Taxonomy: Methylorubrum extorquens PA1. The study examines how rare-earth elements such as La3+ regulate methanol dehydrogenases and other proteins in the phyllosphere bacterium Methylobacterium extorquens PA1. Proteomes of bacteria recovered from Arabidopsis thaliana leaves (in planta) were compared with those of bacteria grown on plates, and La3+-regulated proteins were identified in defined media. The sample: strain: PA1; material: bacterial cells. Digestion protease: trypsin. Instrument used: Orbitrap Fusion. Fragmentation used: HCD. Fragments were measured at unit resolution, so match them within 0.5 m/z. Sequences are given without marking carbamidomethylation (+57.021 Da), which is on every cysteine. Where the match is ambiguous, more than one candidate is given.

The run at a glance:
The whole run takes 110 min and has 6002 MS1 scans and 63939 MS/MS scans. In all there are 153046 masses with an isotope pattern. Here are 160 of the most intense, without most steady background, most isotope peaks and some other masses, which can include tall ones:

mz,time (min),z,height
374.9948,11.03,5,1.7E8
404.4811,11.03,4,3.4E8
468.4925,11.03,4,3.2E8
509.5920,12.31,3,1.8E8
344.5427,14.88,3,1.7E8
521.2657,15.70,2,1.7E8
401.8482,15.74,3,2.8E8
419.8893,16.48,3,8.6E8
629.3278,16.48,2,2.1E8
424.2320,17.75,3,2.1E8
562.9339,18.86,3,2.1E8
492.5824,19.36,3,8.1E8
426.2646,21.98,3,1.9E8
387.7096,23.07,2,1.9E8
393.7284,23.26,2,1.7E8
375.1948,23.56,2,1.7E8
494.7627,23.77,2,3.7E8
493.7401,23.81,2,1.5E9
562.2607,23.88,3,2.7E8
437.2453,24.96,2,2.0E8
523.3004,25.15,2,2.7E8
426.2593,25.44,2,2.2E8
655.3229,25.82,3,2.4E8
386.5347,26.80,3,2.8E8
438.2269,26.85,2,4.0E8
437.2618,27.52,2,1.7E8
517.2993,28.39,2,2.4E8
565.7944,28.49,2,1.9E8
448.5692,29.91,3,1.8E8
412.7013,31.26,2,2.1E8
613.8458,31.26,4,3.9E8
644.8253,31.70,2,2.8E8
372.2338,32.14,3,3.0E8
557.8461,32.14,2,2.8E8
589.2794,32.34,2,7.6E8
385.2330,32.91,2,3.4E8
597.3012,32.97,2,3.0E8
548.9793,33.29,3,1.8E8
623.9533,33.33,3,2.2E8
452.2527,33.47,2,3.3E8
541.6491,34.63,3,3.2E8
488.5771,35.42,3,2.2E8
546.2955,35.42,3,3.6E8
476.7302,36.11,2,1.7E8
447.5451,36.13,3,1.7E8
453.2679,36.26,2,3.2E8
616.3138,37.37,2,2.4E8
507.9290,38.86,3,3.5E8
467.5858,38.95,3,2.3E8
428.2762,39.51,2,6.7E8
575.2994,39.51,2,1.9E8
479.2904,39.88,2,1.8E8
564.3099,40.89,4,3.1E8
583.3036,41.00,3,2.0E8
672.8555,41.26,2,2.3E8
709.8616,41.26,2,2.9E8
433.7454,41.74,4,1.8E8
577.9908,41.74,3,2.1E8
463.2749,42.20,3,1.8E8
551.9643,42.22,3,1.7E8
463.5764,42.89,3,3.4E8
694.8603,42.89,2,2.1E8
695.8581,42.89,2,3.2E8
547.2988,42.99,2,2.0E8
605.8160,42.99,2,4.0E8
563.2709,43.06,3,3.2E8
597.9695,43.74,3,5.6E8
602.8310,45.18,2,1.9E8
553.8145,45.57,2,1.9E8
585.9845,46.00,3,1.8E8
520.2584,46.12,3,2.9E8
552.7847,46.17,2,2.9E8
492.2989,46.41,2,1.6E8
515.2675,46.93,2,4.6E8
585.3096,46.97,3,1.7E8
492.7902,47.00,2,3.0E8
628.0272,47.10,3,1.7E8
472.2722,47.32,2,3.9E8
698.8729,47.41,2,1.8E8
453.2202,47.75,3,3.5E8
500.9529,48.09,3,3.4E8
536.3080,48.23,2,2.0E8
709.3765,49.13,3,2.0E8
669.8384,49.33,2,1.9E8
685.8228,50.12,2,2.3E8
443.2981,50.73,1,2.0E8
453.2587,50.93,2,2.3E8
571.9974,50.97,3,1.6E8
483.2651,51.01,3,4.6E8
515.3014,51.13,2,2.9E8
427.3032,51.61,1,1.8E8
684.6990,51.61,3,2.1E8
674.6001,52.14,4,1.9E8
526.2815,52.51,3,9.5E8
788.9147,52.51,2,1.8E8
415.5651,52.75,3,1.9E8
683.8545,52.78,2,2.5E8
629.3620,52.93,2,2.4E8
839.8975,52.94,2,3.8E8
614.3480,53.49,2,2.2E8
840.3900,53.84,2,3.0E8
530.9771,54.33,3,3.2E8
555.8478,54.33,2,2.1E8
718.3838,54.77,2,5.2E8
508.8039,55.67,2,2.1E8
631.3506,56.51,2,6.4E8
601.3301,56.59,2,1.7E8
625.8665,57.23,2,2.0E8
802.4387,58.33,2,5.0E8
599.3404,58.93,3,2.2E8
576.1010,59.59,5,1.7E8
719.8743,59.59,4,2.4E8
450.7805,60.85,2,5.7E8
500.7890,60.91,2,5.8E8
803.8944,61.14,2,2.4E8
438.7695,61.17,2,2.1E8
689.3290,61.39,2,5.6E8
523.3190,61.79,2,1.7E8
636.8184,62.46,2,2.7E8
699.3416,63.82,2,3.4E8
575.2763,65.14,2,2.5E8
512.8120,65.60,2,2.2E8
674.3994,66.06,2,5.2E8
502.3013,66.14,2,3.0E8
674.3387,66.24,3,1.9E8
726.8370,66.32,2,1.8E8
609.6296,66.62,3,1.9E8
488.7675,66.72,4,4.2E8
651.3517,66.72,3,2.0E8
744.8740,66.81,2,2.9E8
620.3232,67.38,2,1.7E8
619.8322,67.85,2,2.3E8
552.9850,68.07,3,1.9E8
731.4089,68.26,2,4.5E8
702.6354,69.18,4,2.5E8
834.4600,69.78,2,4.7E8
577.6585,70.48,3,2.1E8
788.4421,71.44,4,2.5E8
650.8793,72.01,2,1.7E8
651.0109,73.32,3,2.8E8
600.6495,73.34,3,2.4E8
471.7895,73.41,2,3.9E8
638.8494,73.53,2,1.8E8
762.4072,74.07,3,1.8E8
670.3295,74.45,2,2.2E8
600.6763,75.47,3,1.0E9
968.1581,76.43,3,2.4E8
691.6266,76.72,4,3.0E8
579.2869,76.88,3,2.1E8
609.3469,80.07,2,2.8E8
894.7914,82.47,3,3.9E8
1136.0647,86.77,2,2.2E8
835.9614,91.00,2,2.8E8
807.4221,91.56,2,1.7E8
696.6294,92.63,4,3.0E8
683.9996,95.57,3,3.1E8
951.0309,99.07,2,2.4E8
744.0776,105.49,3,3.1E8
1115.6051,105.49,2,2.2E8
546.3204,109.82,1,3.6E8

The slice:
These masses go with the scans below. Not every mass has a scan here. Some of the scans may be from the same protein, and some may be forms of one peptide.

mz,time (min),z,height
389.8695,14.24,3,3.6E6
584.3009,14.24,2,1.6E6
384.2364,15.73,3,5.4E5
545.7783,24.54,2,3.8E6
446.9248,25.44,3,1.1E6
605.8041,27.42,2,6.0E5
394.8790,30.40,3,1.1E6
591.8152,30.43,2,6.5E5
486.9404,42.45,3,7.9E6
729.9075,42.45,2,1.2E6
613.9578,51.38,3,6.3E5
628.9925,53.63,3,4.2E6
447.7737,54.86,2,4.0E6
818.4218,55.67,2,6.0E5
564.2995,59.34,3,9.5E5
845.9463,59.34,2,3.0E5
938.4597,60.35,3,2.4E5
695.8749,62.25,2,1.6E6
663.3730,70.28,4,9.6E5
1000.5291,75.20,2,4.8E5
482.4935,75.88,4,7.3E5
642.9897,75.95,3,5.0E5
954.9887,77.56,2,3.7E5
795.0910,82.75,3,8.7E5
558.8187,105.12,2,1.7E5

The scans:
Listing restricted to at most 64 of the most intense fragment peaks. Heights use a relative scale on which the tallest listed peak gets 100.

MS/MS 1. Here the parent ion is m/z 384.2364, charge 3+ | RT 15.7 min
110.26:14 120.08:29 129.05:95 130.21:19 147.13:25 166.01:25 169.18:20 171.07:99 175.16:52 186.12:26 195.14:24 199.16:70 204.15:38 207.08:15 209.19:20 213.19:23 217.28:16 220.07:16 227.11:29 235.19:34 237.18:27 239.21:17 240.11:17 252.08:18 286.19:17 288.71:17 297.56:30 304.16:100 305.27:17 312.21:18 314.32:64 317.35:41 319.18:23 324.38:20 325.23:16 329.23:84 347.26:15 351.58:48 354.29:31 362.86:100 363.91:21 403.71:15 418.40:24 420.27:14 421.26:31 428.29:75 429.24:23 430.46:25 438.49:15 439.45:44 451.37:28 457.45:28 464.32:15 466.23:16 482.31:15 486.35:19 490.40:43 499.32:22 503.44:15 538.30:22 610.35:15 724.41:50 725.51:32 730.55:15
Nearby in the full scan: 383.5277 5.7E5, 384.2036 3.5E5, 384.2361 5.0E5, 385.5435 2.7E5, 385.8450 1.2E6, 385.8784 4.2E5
Sequence: VHGKAEVILGK
Confidence: 0.99
Ions assigned:
  129.05 y1-18
  351.58 y10(3+)
  317.35 y3
  204.15 y2
  237.18 b2
  186.12 y2-18
  430.46 y4
  147.13 y1
  209.19 a2

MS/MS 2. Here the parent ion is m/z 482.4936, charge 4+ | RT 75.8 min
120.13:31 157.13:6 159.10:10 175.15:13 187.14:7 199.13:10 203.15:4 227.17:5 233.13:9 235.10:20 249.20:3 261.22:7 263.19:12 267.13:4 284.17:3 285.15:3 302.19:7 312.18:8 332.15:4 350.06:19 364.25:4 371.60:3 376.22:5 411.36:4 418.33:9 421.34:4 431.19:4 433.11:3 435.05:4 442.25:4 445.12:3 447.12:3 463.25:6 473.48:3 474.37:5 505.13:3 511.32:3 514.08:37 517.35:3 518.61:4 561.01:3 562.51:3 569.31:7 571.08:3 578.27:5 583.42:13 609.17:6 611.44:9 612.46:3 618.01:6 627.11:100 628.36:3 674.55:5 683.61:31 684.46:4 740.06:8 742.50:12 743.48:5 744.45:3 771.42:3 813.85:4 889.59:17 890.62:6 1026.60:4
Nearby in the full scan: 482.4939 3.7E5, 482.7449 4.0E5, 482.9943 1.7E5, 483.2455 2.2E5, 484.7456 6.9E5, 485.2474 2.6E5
Sequence: VSDFLLPEHFMEAVHR
Confidence: 0.99
Ions assigned:
  627.11 y10(2+)
  514.08 y8(2+)
  683.61 y11(2+)
  120.13 immonium F
  889.59 y7
  175.15 y1
  742.50 y6
  159.10 a2
  611.44 y5
  418.33 y10(3+)
  312.18 y2
  740.06 y12(2+)
  302.19 b3
  187.14 b2
  890.62 y7+i
  743.48 y6+i
  1026.60 y8
  411.36 y3
  284.17 b3-18
  612.46 y5+i

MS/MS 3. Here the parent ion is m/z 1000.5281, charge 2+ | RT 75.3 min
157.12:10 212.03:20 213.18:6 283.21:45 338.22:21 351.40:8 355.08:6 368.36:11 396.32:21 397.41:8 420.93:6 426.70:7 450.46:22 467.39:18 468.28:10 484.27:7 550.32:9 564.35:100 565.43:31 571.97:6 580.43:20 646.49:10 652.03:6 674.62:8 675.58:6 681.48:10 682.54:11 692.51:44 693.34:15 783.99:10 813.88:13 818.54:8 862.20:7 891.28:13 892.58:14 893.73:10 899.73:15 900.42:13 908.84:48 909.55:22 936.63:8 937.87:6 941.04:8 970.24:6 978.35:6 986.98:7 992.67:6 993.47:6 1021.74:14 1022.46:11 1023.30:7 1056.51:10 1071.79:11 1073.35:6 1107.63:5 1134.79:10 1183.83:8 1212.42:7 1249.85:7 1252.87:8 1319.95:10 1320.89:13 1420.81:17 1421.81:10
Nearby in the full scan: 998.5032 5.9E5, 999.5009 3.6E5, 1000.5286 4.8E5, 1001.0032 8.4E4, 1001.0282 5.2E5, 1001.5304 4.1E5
Sequence: ALPNALTANLETVQPEYR
Confidence: 0.99
Ions assigned:
  564.35 y4
  908.84 y16(2+)
  692.51 y5
  565.43 y4+i
  450.46 b5-17
  396.32 b4
  338.22 y2
  580.43 b6
  467.39 b5 or y3
  1420.81 y12
  693.34 y5+i
  899.73 y16-18(2+)
  892.58 y7
  1021.74 y8
  368.36 a4
  1134.79 y9
  1421.81 y12+i
  157.12 y1-18 or a2
  681.48 b7
  1319.95 y11
  397.41 b4+i

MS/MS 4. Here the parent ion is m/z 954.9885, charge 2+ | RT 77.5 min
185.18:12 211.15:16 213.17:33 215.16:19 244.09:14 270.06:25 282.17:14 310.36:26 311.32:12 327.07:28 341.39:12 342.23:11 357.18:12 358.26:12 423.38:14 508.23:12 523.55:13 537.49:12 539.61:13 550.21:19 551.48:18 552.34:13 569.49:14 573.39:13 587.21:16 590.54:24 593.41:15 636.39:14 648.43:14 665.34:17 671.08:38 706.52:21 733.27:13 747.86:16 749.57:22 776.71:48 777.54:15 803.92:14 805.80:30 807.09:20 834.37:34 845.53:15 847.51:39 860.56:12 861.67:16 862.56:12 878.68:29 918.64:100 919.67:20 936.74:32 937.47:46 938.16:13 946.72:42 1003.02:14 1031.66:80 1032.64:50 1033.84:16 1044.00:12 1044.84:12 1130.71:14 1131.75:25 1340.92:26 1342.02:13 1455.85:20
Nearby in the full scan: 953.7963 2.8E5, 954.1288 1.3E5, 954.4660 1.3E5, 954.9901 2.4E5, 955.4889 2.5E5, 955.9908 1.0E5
Sequence: EIGGPDPLVLAAADTGEGAR
Confidence: 0.99
Ions assigned:
  918.64 y10
  1031.66 y11
  1032.64 y11+i
  776.71 y8
  847.51 y9
  671.08 y14(2+)
  834.37 y18(2+)
  805.80 y17(2+)
  878.68 b9
  1340.92 y14
  590.54 y6
  1455.85 y15
  919.67 y10+i
  215.16 a2
  551.48 b6-18
  777.54 y8+i
  569.49 b6
  1130.71 y12
  648.43 b7-18
  573.39 y6-17
  1342.02 y14+i
  860.56 b9-18
  357.18 b4

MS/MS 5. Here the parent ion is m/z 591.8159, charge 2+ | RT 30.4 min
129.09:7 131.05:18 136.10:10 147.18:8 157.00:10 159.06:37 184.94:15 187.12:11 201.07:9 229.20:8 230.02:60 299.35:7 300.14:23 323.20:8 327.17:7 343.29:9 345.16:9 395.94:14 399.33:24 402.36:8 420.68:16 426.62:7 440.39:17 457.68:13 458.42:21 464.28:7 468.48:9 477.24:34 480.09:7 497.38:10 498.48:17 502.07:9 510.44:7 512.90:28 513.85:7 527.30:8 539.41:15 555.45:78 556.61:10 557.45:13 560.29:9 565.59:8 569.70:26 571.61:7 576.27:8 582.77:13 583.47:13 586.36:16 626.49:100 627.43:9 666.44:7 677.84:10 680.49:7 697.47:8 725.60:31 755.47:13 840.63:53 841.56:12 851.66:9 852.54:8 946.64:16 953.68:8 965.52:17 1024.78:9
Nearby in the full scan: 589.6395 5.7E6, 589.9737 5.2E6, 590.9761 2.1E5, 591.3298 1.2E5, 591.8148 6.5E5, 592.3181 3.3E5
Sequence: SAALDVAGVSHR
Confidence: 0.99
Ions assigned:
  626.49 y6
  555.45 y5
  230.02 b3
  840.63 y8
  159.06 b2
  477.24 y9(2+)
  725.60 y7
  512.90 y10(2+)
  399.33 y3
  458.42 b5
  131.05 a2
  498.48 y4
  440.39 b5-18
  557.45 b6
  582.77 precursor-18(2+)
  841.56 y8+i
  556.61 y5+i
  1024.78 y10
  343.29 b4
  627.43 y6+i
  953.68 y9

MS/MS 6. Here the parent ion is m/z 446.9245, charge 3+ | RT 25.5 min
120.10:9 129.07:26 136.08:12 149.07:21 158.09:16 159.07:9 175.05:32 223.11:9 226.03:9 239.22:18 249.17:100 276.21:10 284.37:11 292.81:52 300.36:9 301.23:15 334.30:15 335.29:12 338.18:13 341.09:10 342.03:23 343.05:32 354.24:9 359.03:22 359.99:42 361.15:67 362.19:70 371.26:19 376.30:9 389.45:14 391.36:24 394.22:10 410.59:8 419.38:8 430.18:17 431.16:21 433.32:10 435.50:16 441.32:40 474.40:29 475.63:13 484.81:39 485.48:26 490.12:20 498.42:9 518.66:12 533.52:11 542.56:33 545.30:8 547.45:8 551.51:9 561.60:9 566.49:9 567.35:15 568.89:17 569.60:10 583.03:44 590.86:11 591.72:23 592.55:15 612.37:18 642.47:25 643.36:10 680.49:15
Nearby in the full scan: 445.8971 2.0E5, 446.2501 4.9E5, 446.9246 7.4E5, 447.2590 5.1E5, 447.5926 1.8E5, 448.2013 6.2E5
Sequence: VRDGRLPALGER
Confidence: 0.99
Ions assigned:
  362.19 y10(3+)
  361.15 y3
  292.81 b5(2+)
  583.03 b11(2+)
  441.32 precursor-18(3+)
  484.81 y9(2+)
  542.56 y10(2+)
  175.05 y1
  474.40 y4
  642.47 y6
  490.12 b9(2+)
  371.26 b3
  239.22 b2-17
  567.35 b5-17
  518.66 b10(2+)
  433.32 b8(2+)
  643.36 y6+i
  354.24 b3-17
  545.30 y5

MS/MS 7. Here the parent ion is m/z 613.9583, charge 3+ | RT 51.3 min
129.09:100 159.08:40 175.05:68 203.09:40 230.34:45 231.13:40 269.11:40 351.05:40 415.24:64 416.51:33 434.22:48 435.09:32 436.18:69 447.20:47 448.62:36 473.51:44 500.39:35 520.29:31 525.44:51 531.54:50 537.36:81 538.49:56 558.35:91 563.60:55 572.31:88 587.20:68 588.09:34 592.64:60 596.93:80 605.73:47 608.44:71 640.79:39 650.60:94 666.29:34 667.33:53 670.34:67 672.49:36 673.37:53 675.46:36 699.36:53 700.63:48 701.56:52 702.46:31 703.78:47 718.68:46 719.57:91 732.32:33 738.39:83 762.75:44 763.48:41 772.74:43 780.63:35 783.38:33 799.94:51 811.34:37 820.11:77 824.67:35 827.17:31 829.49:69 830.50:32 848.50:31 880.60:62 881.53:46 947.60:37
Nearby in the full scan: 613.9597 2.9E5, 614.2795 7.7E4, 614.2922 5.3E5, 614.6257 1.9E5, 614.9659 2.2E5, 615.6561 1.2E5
Sequence: SDNRVQEMTEITTGMK
Confidence: 0.99
Ions assigned:
  650.60 y6
  572.31 b5
  537.36 y5
  436.18 y4
  829.49 b7
  880.60 y8
  531.54 b9(2+)
  762.75 y13(2+)
  203.09 b2
  830.50 b7+i

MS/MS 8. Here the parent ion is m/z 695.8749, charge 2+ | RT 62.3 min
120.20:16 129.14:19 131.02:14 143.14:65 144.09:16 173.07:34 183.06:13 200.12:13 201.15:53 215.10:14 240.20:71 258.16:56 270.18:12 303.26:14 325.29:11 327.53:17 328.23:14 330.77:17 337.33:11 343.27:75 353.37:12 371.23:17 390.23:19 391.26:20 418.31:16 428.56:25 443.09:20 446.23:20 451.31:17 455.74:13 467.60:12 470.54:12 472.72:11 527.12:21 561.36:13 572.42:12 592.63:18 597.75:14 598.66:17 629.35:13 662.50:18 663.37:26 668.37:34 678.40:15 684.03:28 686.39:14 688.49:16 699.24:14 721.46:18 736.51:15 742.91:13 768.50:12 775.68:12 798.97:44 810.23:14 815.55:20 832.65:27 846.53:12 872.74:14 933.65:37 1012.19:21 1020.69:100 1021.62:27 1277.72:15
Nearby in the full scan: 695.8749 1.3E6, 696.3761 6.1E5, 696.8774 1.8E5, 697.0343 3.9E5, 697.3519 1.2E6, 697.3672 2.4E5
Sequence: LSGISTGLTDLDAK
Confidence: 0.99
Ions assigned:
  1020.69 y10
  240.20 b3-18
  258.16 b3
  201.15 b2
  933.65 y9
  173.07 a2
  1021.62 y10+i
  832.65 y8
  446.23 y4
  815.55 y8-17
  662.50 y6
  371.23 b4
  1277.72 y13
  561.36 y5
  467.60 y9(2+)
  775.68 y7
  353.37 b4-18

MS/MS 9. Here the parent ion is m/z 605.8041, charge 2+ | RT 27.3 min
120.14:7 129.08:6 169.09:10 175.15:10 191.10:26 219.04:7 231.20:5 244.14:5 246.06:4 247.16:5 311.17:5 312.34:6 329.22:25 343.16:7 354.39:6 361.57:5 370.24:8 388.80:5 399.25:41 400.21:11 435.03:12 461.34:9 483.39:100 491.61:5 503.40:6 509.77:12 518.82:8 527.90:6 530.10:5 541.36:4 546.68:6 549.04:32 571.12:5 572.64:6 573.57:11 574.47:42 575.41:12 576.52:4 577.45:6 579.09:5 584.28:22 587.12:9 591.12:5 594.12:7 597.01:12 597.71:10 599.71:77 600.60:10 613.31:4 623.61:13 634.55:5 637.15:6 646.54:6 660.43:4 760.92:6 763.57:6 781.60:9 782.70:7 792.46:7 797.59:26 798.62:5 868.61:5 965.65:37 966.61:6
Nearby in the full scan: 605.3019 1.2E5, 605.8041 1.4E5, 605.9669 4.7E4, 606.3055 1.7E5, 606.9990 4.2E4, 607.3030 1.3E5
Sequence: [+43.0058]-AMPAPQKDGPR
Confidence: 0.85
Ions assigned:
  483.39 y9(2+)
  399.25 y7(2+)
  965.65 y9
  549.04 y10(2+)
  797.59 y7
  329.22 y3
  435.03 y8(2+)
  597.01 precursor-18(2+)
  597.71 precursor-17(2+)
  175.15 y1
  343.16 b3
  966.61 y9+i
  868.61 y8
  311.17 y3-18
  798.62 y7+i
  246.06 b2

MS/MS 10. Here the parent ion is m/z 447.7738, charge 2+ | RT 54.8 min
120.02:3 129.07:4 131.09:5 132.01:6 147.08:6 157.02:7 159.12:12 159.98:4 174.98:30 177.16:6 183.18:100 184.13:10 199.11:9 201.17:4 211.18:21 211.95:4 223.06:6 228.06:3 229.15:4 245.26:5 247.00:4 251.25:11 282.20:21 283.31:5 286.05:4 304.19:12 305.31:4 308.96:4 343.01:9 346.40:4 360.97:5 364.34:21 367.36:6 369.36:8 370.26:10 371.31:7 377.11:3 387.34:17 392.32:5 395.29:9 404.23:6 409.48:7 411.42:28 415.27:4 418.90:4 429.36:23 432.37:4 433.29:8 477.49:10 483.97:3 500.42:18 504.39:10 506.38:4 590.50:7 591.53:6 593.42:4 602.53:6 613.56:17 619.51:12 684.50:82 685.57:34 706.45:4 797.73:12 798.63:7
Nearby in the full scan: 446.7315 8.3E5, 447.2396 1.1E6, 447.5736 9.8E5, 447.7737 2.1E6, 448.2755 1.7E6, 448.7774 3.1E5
Sequence: PIALLPDR
Confidence: 0.99
Ions assigned:
  183.18 a2
  684.50 y6
  685.57 y6+i
  174.98 y1
  282.20 b3
  211.18 b2
  500.42 y4
  613.56 y5
  387.34 y3
  797.73 y7
  370.26 y3-17
  343.01 y6(2+)
  395.29 b4
  369.36 y3-18
  798.63 y7+i

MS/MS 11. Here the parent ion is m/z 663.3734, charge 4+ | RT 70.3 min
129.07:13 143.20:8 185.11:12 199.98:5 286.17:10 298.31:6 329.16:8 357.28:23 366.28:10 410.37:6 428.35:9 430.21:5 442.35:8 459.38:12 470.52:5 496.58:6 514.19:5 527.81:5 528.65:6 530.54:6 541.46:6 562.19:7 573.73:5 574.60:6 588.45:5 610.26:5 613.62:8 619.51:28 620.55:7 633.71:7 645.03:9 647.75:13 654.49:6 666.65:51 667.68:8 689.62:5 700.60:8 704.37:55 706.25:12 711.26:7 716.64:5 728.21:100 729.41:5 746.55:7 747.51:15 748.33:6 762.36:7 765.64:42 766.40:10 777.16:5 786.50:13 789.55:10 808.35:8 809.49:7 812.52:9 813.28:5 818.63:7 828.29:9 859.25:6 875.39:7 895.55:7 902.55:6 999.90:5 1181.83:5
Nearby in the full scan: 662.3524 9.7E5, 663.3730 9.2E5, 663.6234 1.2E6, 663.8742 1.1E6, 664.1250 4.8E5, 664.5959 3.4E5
Sequence: LGDALAIGEPVRAGGTIAAVAKPEFAR
Confidence: 0.95
Ions assigned:
  728.21 y22(3+)
  704.37 y21(3+)
  765.64 y23(3+)
  619.51 y5
  357.28 b4
  747.51 y6
  647.75 y19(3+)
  459.38 y8(2+)
  789.55 y24(3+)
  286.17 b3
  812.52 a9
  442.35 a5
  143.20 a2
  620.55 y5+i
  818.63 y7
  541.46 b6
  748.33 y6+i
  654.49 b7
  530.54 y10(2+)
  689.62 b15(2+)
  470.52 b5

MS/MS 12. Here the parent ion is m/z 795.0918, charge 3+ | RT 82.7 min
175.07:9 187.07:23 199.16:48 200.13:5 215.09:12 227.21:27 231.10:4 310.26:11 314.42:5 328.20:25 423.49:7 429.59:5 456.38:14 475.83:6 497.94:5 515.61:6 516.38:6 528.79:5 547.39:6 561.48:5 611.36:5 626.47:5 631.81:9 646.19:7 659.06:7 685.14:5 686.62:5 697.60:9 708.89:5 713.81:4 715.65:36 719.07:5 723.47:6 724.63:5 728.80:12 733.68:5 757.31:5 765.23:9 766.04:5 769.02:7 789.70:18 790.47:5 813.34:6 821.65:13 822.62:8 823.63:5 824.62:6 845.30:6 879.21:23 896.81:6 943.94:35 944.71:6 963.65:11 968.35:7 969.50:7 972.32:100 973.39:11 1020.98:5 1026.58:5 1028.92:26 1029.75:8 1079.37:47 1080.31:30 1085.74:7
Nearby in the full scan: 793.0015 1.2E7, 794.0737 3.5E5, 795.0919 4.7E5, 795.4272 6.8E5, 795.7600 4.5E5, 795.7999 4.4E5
Sequence: LITIGEDLVNGAFEAPVESRPR
Confidence: 0.99
Ions assigned:
  972.32 y18(2+)
  199.16 a2
  1079.37 y20(2+)
  715.65 y13(2+)
  943.94 y17(2+)
  227.21 b2
  1028.92 y19(2+)
  328.20 b3
  879.21 y16(2+)
  456.38 y8(2+)
  821.65 y15(2+)
  215.09 y3(2+)
  310.26 b3-18
  175.07 y1
  765.23 y14(2+)

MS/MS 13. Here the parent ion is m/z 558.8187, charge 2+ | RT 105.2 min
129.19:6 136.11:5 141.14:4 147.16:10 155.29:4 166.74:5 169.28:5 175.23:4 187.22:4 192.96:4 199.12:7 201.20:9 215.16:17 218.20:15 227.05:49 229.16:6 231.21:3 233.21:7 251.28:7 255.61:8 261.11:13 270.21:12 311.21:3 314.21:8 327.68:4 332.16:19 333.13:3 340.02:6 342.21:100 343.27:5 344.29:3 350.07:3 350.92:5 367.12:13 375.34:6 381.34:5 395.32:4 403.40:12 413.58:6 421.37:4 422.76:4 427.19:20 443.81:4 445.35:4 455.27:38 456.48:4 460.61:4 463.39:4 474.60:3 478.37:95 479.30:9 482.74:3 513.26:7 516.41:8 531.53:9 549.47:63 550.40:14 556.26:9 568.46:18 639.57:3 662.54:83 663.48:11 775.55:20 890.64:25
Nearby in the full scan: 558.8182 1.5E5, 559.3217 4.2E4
Sequence: not identified

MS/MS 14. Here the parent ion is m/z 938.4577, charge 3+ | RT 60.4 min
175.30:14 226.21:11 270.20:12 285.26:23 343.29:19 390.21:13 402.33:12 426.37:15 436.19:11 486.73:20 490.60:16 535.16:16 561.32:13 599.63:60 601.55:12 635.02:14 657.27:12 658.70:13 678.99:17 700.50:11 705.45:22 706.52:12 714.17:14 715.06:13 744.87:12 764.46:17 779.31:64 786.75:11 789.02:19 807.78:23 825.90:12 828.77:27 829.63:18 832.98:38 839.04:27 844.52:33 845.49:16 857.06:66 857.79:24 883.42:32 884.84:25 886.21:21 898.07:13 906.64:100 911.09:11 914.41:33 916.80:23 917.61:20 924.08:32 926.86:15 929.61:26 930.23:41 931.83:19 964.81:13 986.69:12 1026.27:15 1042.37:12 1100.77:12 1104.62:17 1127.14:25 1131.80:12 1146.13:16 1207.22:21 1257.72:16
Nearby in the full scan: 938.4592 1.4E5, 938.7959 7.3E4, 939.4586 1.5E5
Sequence: unknown

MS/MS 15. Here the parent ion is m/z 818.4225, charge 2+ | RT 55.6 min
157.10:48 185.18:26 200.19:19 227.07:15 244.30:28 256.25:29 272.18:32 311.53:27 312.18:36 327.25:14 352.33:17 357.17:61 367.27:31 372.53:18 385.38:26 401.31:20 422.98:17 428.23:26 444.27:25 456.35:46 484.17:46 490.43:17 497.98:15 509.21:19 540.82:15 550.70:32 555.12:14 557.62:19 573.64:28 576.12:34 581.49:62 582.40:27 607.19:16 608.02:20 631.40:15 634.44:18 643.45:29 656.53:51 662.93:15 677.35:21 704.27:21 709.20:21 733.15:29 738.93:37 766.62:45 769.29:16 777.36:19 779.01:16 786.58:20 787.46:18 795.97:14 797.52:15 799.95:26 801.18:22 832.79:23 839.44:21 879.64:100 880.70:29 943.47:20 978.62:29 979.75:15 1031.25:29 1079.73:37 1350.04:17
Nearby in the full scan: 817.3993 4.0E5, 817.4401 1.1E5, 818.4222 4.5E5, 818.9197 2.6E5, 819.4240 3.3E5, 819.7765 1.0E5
Sequence: LAAEATTVINAGEYGR
Confidence: 0.99
Ions assigned:
  879.64 y8
  581.49 y5
  157.10 a2 or y1-18
  456.35 b5
  766.62 y7
  1079.73 y10
  367.27 b4-18
  978.62 y9
  880.70 y8+i
  256.25 b3
  582.40 y5+i
  385.38 b4
  185.18 b2
  557.62 b6
  634.44 y6-18
  979.75 y9+i

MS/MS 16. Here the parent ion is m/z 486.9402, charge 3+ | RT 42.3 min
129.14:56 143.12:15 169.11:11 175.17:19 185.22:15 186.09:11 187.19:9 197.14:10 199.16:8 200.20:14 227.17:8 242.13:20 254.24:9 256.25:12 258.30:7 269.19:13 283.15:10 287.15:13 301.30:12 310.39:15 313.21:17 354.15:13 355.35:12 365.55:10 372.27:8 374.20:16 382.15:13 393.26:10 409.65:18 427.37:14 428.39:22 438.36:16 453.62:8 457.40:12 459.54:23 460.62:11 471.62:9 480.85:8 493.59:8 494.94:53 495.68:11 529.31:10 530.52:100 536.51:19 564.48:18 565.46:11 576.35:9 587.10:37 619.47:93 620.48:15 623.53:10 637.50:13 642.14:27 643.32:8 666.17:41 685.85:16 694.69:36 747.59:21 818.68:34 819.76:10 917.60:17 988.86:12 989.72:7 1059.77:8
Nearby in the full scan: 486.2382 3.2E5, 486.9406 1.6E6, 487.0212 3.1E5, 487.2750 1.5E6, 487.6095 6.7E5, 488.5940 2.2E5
Relative to scan 11, the neutral mass is about 1191.67 Da lighter. Shared peaks include scan 11's y5, y6, y7, y8(2+) and y10(2+).
Sequence: AGGTIAAVAKPEFAR
Confidence: 0.99
Ions assigned:
  530.52 y10(2+)
  619.47 y5
  129.14 b2
  494.94 y9(2+)
  666.17 y13(2+)
  587.10 y11(2+)
  694.69 y14(2+)
  818.68 y7
  459.54 y8(2+)
  747.59 y6
  175.17 y1
  917.60 y8
  310.39 y5(2+)
  620.48 y5+i
  269.19 b4-18
  637.50 y12(2+)
  287.15 b4
  393.26 y3
  819.76 y7+i
  1059.77 y10
  372.27 a5

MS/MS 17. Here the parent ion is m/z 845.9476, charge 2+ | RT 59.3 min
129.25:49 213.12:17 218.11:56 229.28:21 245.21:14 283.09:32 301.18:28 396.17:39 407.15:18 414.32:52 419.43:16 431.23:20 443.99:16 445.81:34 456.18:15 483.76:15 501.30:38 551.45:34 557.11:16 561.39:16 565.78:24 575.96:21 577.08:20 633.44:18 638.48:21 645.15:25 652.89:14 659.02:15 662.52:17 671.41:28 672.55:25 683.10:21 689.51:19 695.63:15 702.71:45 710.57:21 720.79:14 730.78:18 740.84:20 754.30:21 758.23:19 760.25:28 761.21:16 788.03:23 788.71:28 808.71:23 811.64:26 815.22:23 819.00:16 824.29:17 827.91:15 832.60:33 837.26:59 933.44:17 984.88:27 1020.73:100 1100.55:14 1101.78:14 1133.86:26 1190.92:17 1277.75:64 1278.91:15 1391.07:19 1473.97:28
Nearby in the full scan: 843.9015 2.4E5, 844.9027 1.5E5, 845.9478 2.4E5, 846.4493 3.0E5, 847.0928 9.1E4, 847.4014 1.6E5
Relative to scan 8, the neutral mass is about 300.15 Da heavier. Recurring here: that scan's y5, y6, y8, y9, y10 and y13. Shifted by that mass: scan 8's b2 to 501.30 (b5 here), b4 to 671.41 (b7 here).
Sequence: DGKLSGISTGLTDLDAK
Confidence: 0.99
Ions assigned:
  1020.73 y10
  1277.75 y13
  837.26 precursor-18(2+)
  218.11 y2
  414.32 b4
  129.25 y1-18
  396.17 b4-18
  501.30 b5
  832.60 y8
  283.09 b3-18
  301.18 b3
  1473.97 b15
  788.71 y16(2+)
  671.41 b7
  760.25 y15(2+)
  1133.86 y11
  1391.07 y14
  1190.92 y12
  933.44 y9
  662.52 y6
  561.39 y5
  1278.91 y13+i

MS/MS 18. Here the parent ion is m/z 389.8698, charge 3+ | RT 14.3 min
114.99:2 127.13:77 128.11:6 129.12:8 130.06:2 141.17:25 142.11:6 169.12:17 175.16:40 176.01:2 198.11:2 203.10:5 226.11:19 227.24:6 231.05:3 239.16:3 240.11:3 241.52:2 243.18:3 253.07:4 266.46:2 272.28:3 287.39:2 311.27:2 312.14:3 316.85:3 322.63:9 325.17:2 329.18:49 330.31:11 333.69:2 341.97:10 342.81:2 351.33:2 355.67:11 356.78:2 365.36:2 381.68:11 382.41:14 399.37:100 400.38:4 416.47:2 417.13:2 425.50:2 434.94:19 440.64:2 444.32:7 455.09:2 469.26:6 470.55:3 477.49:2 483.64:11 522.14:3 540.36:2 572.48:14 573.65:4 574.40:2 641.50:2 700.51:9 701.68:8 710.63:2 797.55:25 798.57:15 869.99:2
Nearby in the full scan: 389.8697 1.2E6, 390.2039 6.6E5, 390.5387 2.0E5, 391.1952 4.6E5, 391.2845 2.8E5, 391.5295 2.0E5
Compared with scan 9, this peptide measures about 43.01 Da lighter. Shared peaks include scan 9's y3, y7, y7(2+), y8(2+) and y9(2+). Moved by the same mass: that scan's b2 to 203.10.
Sequence: AMPAPQKDGPR
Confidence: 0.99
Ions assigned:
  399.37 y7(2+)
  329.18 y3
  175.16 y1 or a2
  797.55 y7
  434.94 y8(2+)
  798.57 y7+i
  572.48 y5
  483.64 y9(2+)
  341.97 y6-18(2+)
  322.63 y9(3+)
  700.51 y6
  444.32 y4
  203.10 b2
  573.65 y5+i
  311.27 y3-18

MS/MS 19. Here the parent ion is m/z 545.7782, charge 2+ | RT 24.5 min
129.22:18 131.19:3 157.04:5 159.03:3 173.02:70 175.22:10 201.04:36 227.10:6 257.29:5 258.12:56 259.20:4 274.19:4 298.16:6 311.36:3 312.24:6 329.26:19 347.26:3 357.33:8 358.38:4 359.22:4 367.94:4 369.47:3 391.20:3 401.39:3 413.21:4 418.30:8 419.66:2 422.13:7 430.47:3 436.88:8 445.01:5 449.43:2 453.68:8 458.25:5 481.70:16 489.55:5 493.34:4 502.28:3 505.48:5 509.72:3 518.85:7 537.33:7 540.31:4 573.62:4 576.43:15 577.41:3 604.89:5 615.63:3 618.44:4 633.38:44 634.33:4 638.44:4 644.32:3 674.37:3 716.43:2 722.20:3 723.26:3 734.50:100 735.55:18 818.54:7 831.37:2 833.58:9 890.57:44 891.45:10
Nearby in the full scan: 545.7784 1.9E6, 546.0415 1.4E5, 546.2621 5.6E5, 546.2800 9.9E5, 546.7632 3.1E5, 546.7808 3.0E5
Sequence: SLGVTGSAAGDR
Confidence: 0.99
Ions assigned:
  734.50 y8
  173.02 a2
  258.12 b3
  633.38 y7
  890.57 y10
  201.04 b2
  329.26 a4 or y3-18
  735.55 y8+i
  576.43 y6
  175.22 y1
  891.45 y10+i
  833.58 y9
  436.88 y10-18(2+)
  357.33 b4
  418.30 y4
  458.25 b5
  634.33 y7+i
  430.47 a5
  577.41 y6+i
  347.26 y3

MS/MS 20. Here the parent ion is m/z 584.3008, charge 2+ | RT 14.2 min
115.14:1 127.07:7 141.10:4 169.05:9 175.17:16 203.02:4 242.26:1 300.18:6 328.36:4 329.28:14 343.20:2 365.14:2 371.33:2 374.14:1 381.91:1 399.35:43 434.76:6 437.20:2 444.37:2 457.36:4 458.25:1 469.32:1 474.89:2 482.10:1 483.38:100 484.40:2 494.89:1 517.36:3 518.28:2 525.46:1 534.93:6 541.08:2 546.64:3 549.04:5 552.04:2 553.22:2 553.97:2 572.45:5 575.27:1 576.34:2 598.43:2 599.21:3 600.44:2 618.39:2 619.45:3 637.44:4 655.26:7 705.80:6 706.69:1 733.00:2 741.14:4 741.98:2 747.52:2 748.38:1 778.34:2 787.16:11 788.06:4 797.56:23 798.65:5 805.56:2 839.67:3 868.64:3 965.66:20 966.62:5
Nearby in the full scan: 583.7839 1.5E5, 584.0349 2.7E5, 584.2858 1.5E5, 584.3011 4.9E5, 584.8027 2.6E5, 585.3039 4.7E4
The same neutral mass as scan 18, in a different charge state and at about the same time. Shared peaks include that scan's b2, y3, y5, y7, y7(2+) and y9(2+).
Sequence: AMPAPQKDGPR
Confidence: 0.99
Ions assigned:
  483.38 y9(2+)
  399.35 y7(2+)
  797.56 y7
  965.66 y9
  175.17 y1 or a2
  329.28 y3
  300.18 b3
  549.04 y10(2+)
  966.62 y9+i
  572.45 y5
  798.65 y7+i
  203.02 b2
  839.67 b8

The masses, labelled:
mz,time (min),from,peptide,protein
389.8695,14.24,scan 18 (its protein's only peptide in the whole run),AMPAPQKDGPR,infC (rests on one peptide)
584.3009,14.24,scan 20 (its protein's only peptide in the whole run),AMPAPQKDGPR,infC (rests on one peptide)
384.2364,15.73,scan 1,VHGKAEVILGK,dnaB
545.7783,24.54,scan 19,SLGVTGSAAGDR,Folate-binding protein YgfZ (A0A1S1P1T5)
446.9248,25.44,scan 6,VRDGRLPALGER,Folate-binding protein YgfZ (A0A1S1P1T5)
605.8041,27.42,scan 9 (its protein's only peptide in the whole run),[+43.0058]-AMPAPQKDGPR,infC (rests on one peptide)
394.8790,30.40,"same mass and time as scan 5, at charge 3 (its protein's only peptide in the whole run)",SAALDVAGVSHR,ATP-binding cassette domain-containing protein (A0AAX3WM80) (rests on one peptide)
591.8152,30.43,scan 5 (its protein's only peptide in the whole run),SAALDVAGVSHR,ATP-binding cassette domain-containing protein (A0AAX3WM80) (rests on one peptide)
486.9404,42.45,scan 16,AGGTIAAVAKPEFAR,Folate-binding protein YgfZ (A0A1S1P1T5)
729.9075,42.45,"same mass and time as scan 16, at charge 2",AGGTIAAVAKPEFAR,Folate-binding protein YgfZ (A0A1S1P1T5)
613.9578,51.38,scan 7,SDNRVQEMTEITTGMK,dnaB
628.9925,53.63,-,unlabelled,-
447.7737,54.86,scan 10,PIALLPDR,Folate-binding protein YgfZ (A0A1S1P1T5)
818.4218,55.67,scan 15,LAAEATTVINAGEYGR,dnaB
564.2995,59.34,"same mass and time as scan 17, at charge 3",DGKLSGISTGLTDLDAK,dnaB
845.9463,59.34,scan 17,DGKLSGISTGLTDLDAK,dnaB
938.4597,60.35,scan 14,unlabelled,-
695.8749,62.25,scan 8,LSGISTGLTDLDAK,dnaB
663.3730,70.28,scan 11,LGDALAIGEPVRAGGTIAAVAKPEFAR,Folate-binding protein YgfZ (A0A1S1P1T5)
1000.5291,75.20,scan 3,ALPNALTANLETVQPEYR,dnaB
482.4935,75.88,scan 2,VSDFLLPEHFMEAVHR,dnaB
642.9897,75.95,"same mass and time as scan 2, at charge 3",VSDFLLPEHFMEAVHR,dnaB
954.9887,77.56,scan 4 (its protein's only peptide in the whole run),EIGGPDPLVLAAADTGEGAR,diguanylate cyclase (A0A2N9AWU7) (rests on one peptide)
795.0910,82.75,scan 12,LITIGEDLVNGAFEAPVESRPR,dnaB
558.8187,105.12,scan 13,unlabelled,-

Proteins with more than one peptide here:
- Scans 1, 2, 3, 7, 8, 12, 15 and 17: 8 peptides of Replicative DNA helicase (dnaB, A0A1S1NYT4, Methylorubrum extorquens). These scans cover residues 2-19, 45-60, 102-117, 128-149, 193-209, 359-374 and 452-462 of its 495 residues.
- Scans 6, 10, 11, 16 and 19: 5 peptides of Folate-binding protein YgfZ (BK022_21395, A0A1S1P1T5, Methylorubrum extorquens). These scans cover residues 2-9, 115-126, 226-237 and 247-273 of its 284 residues.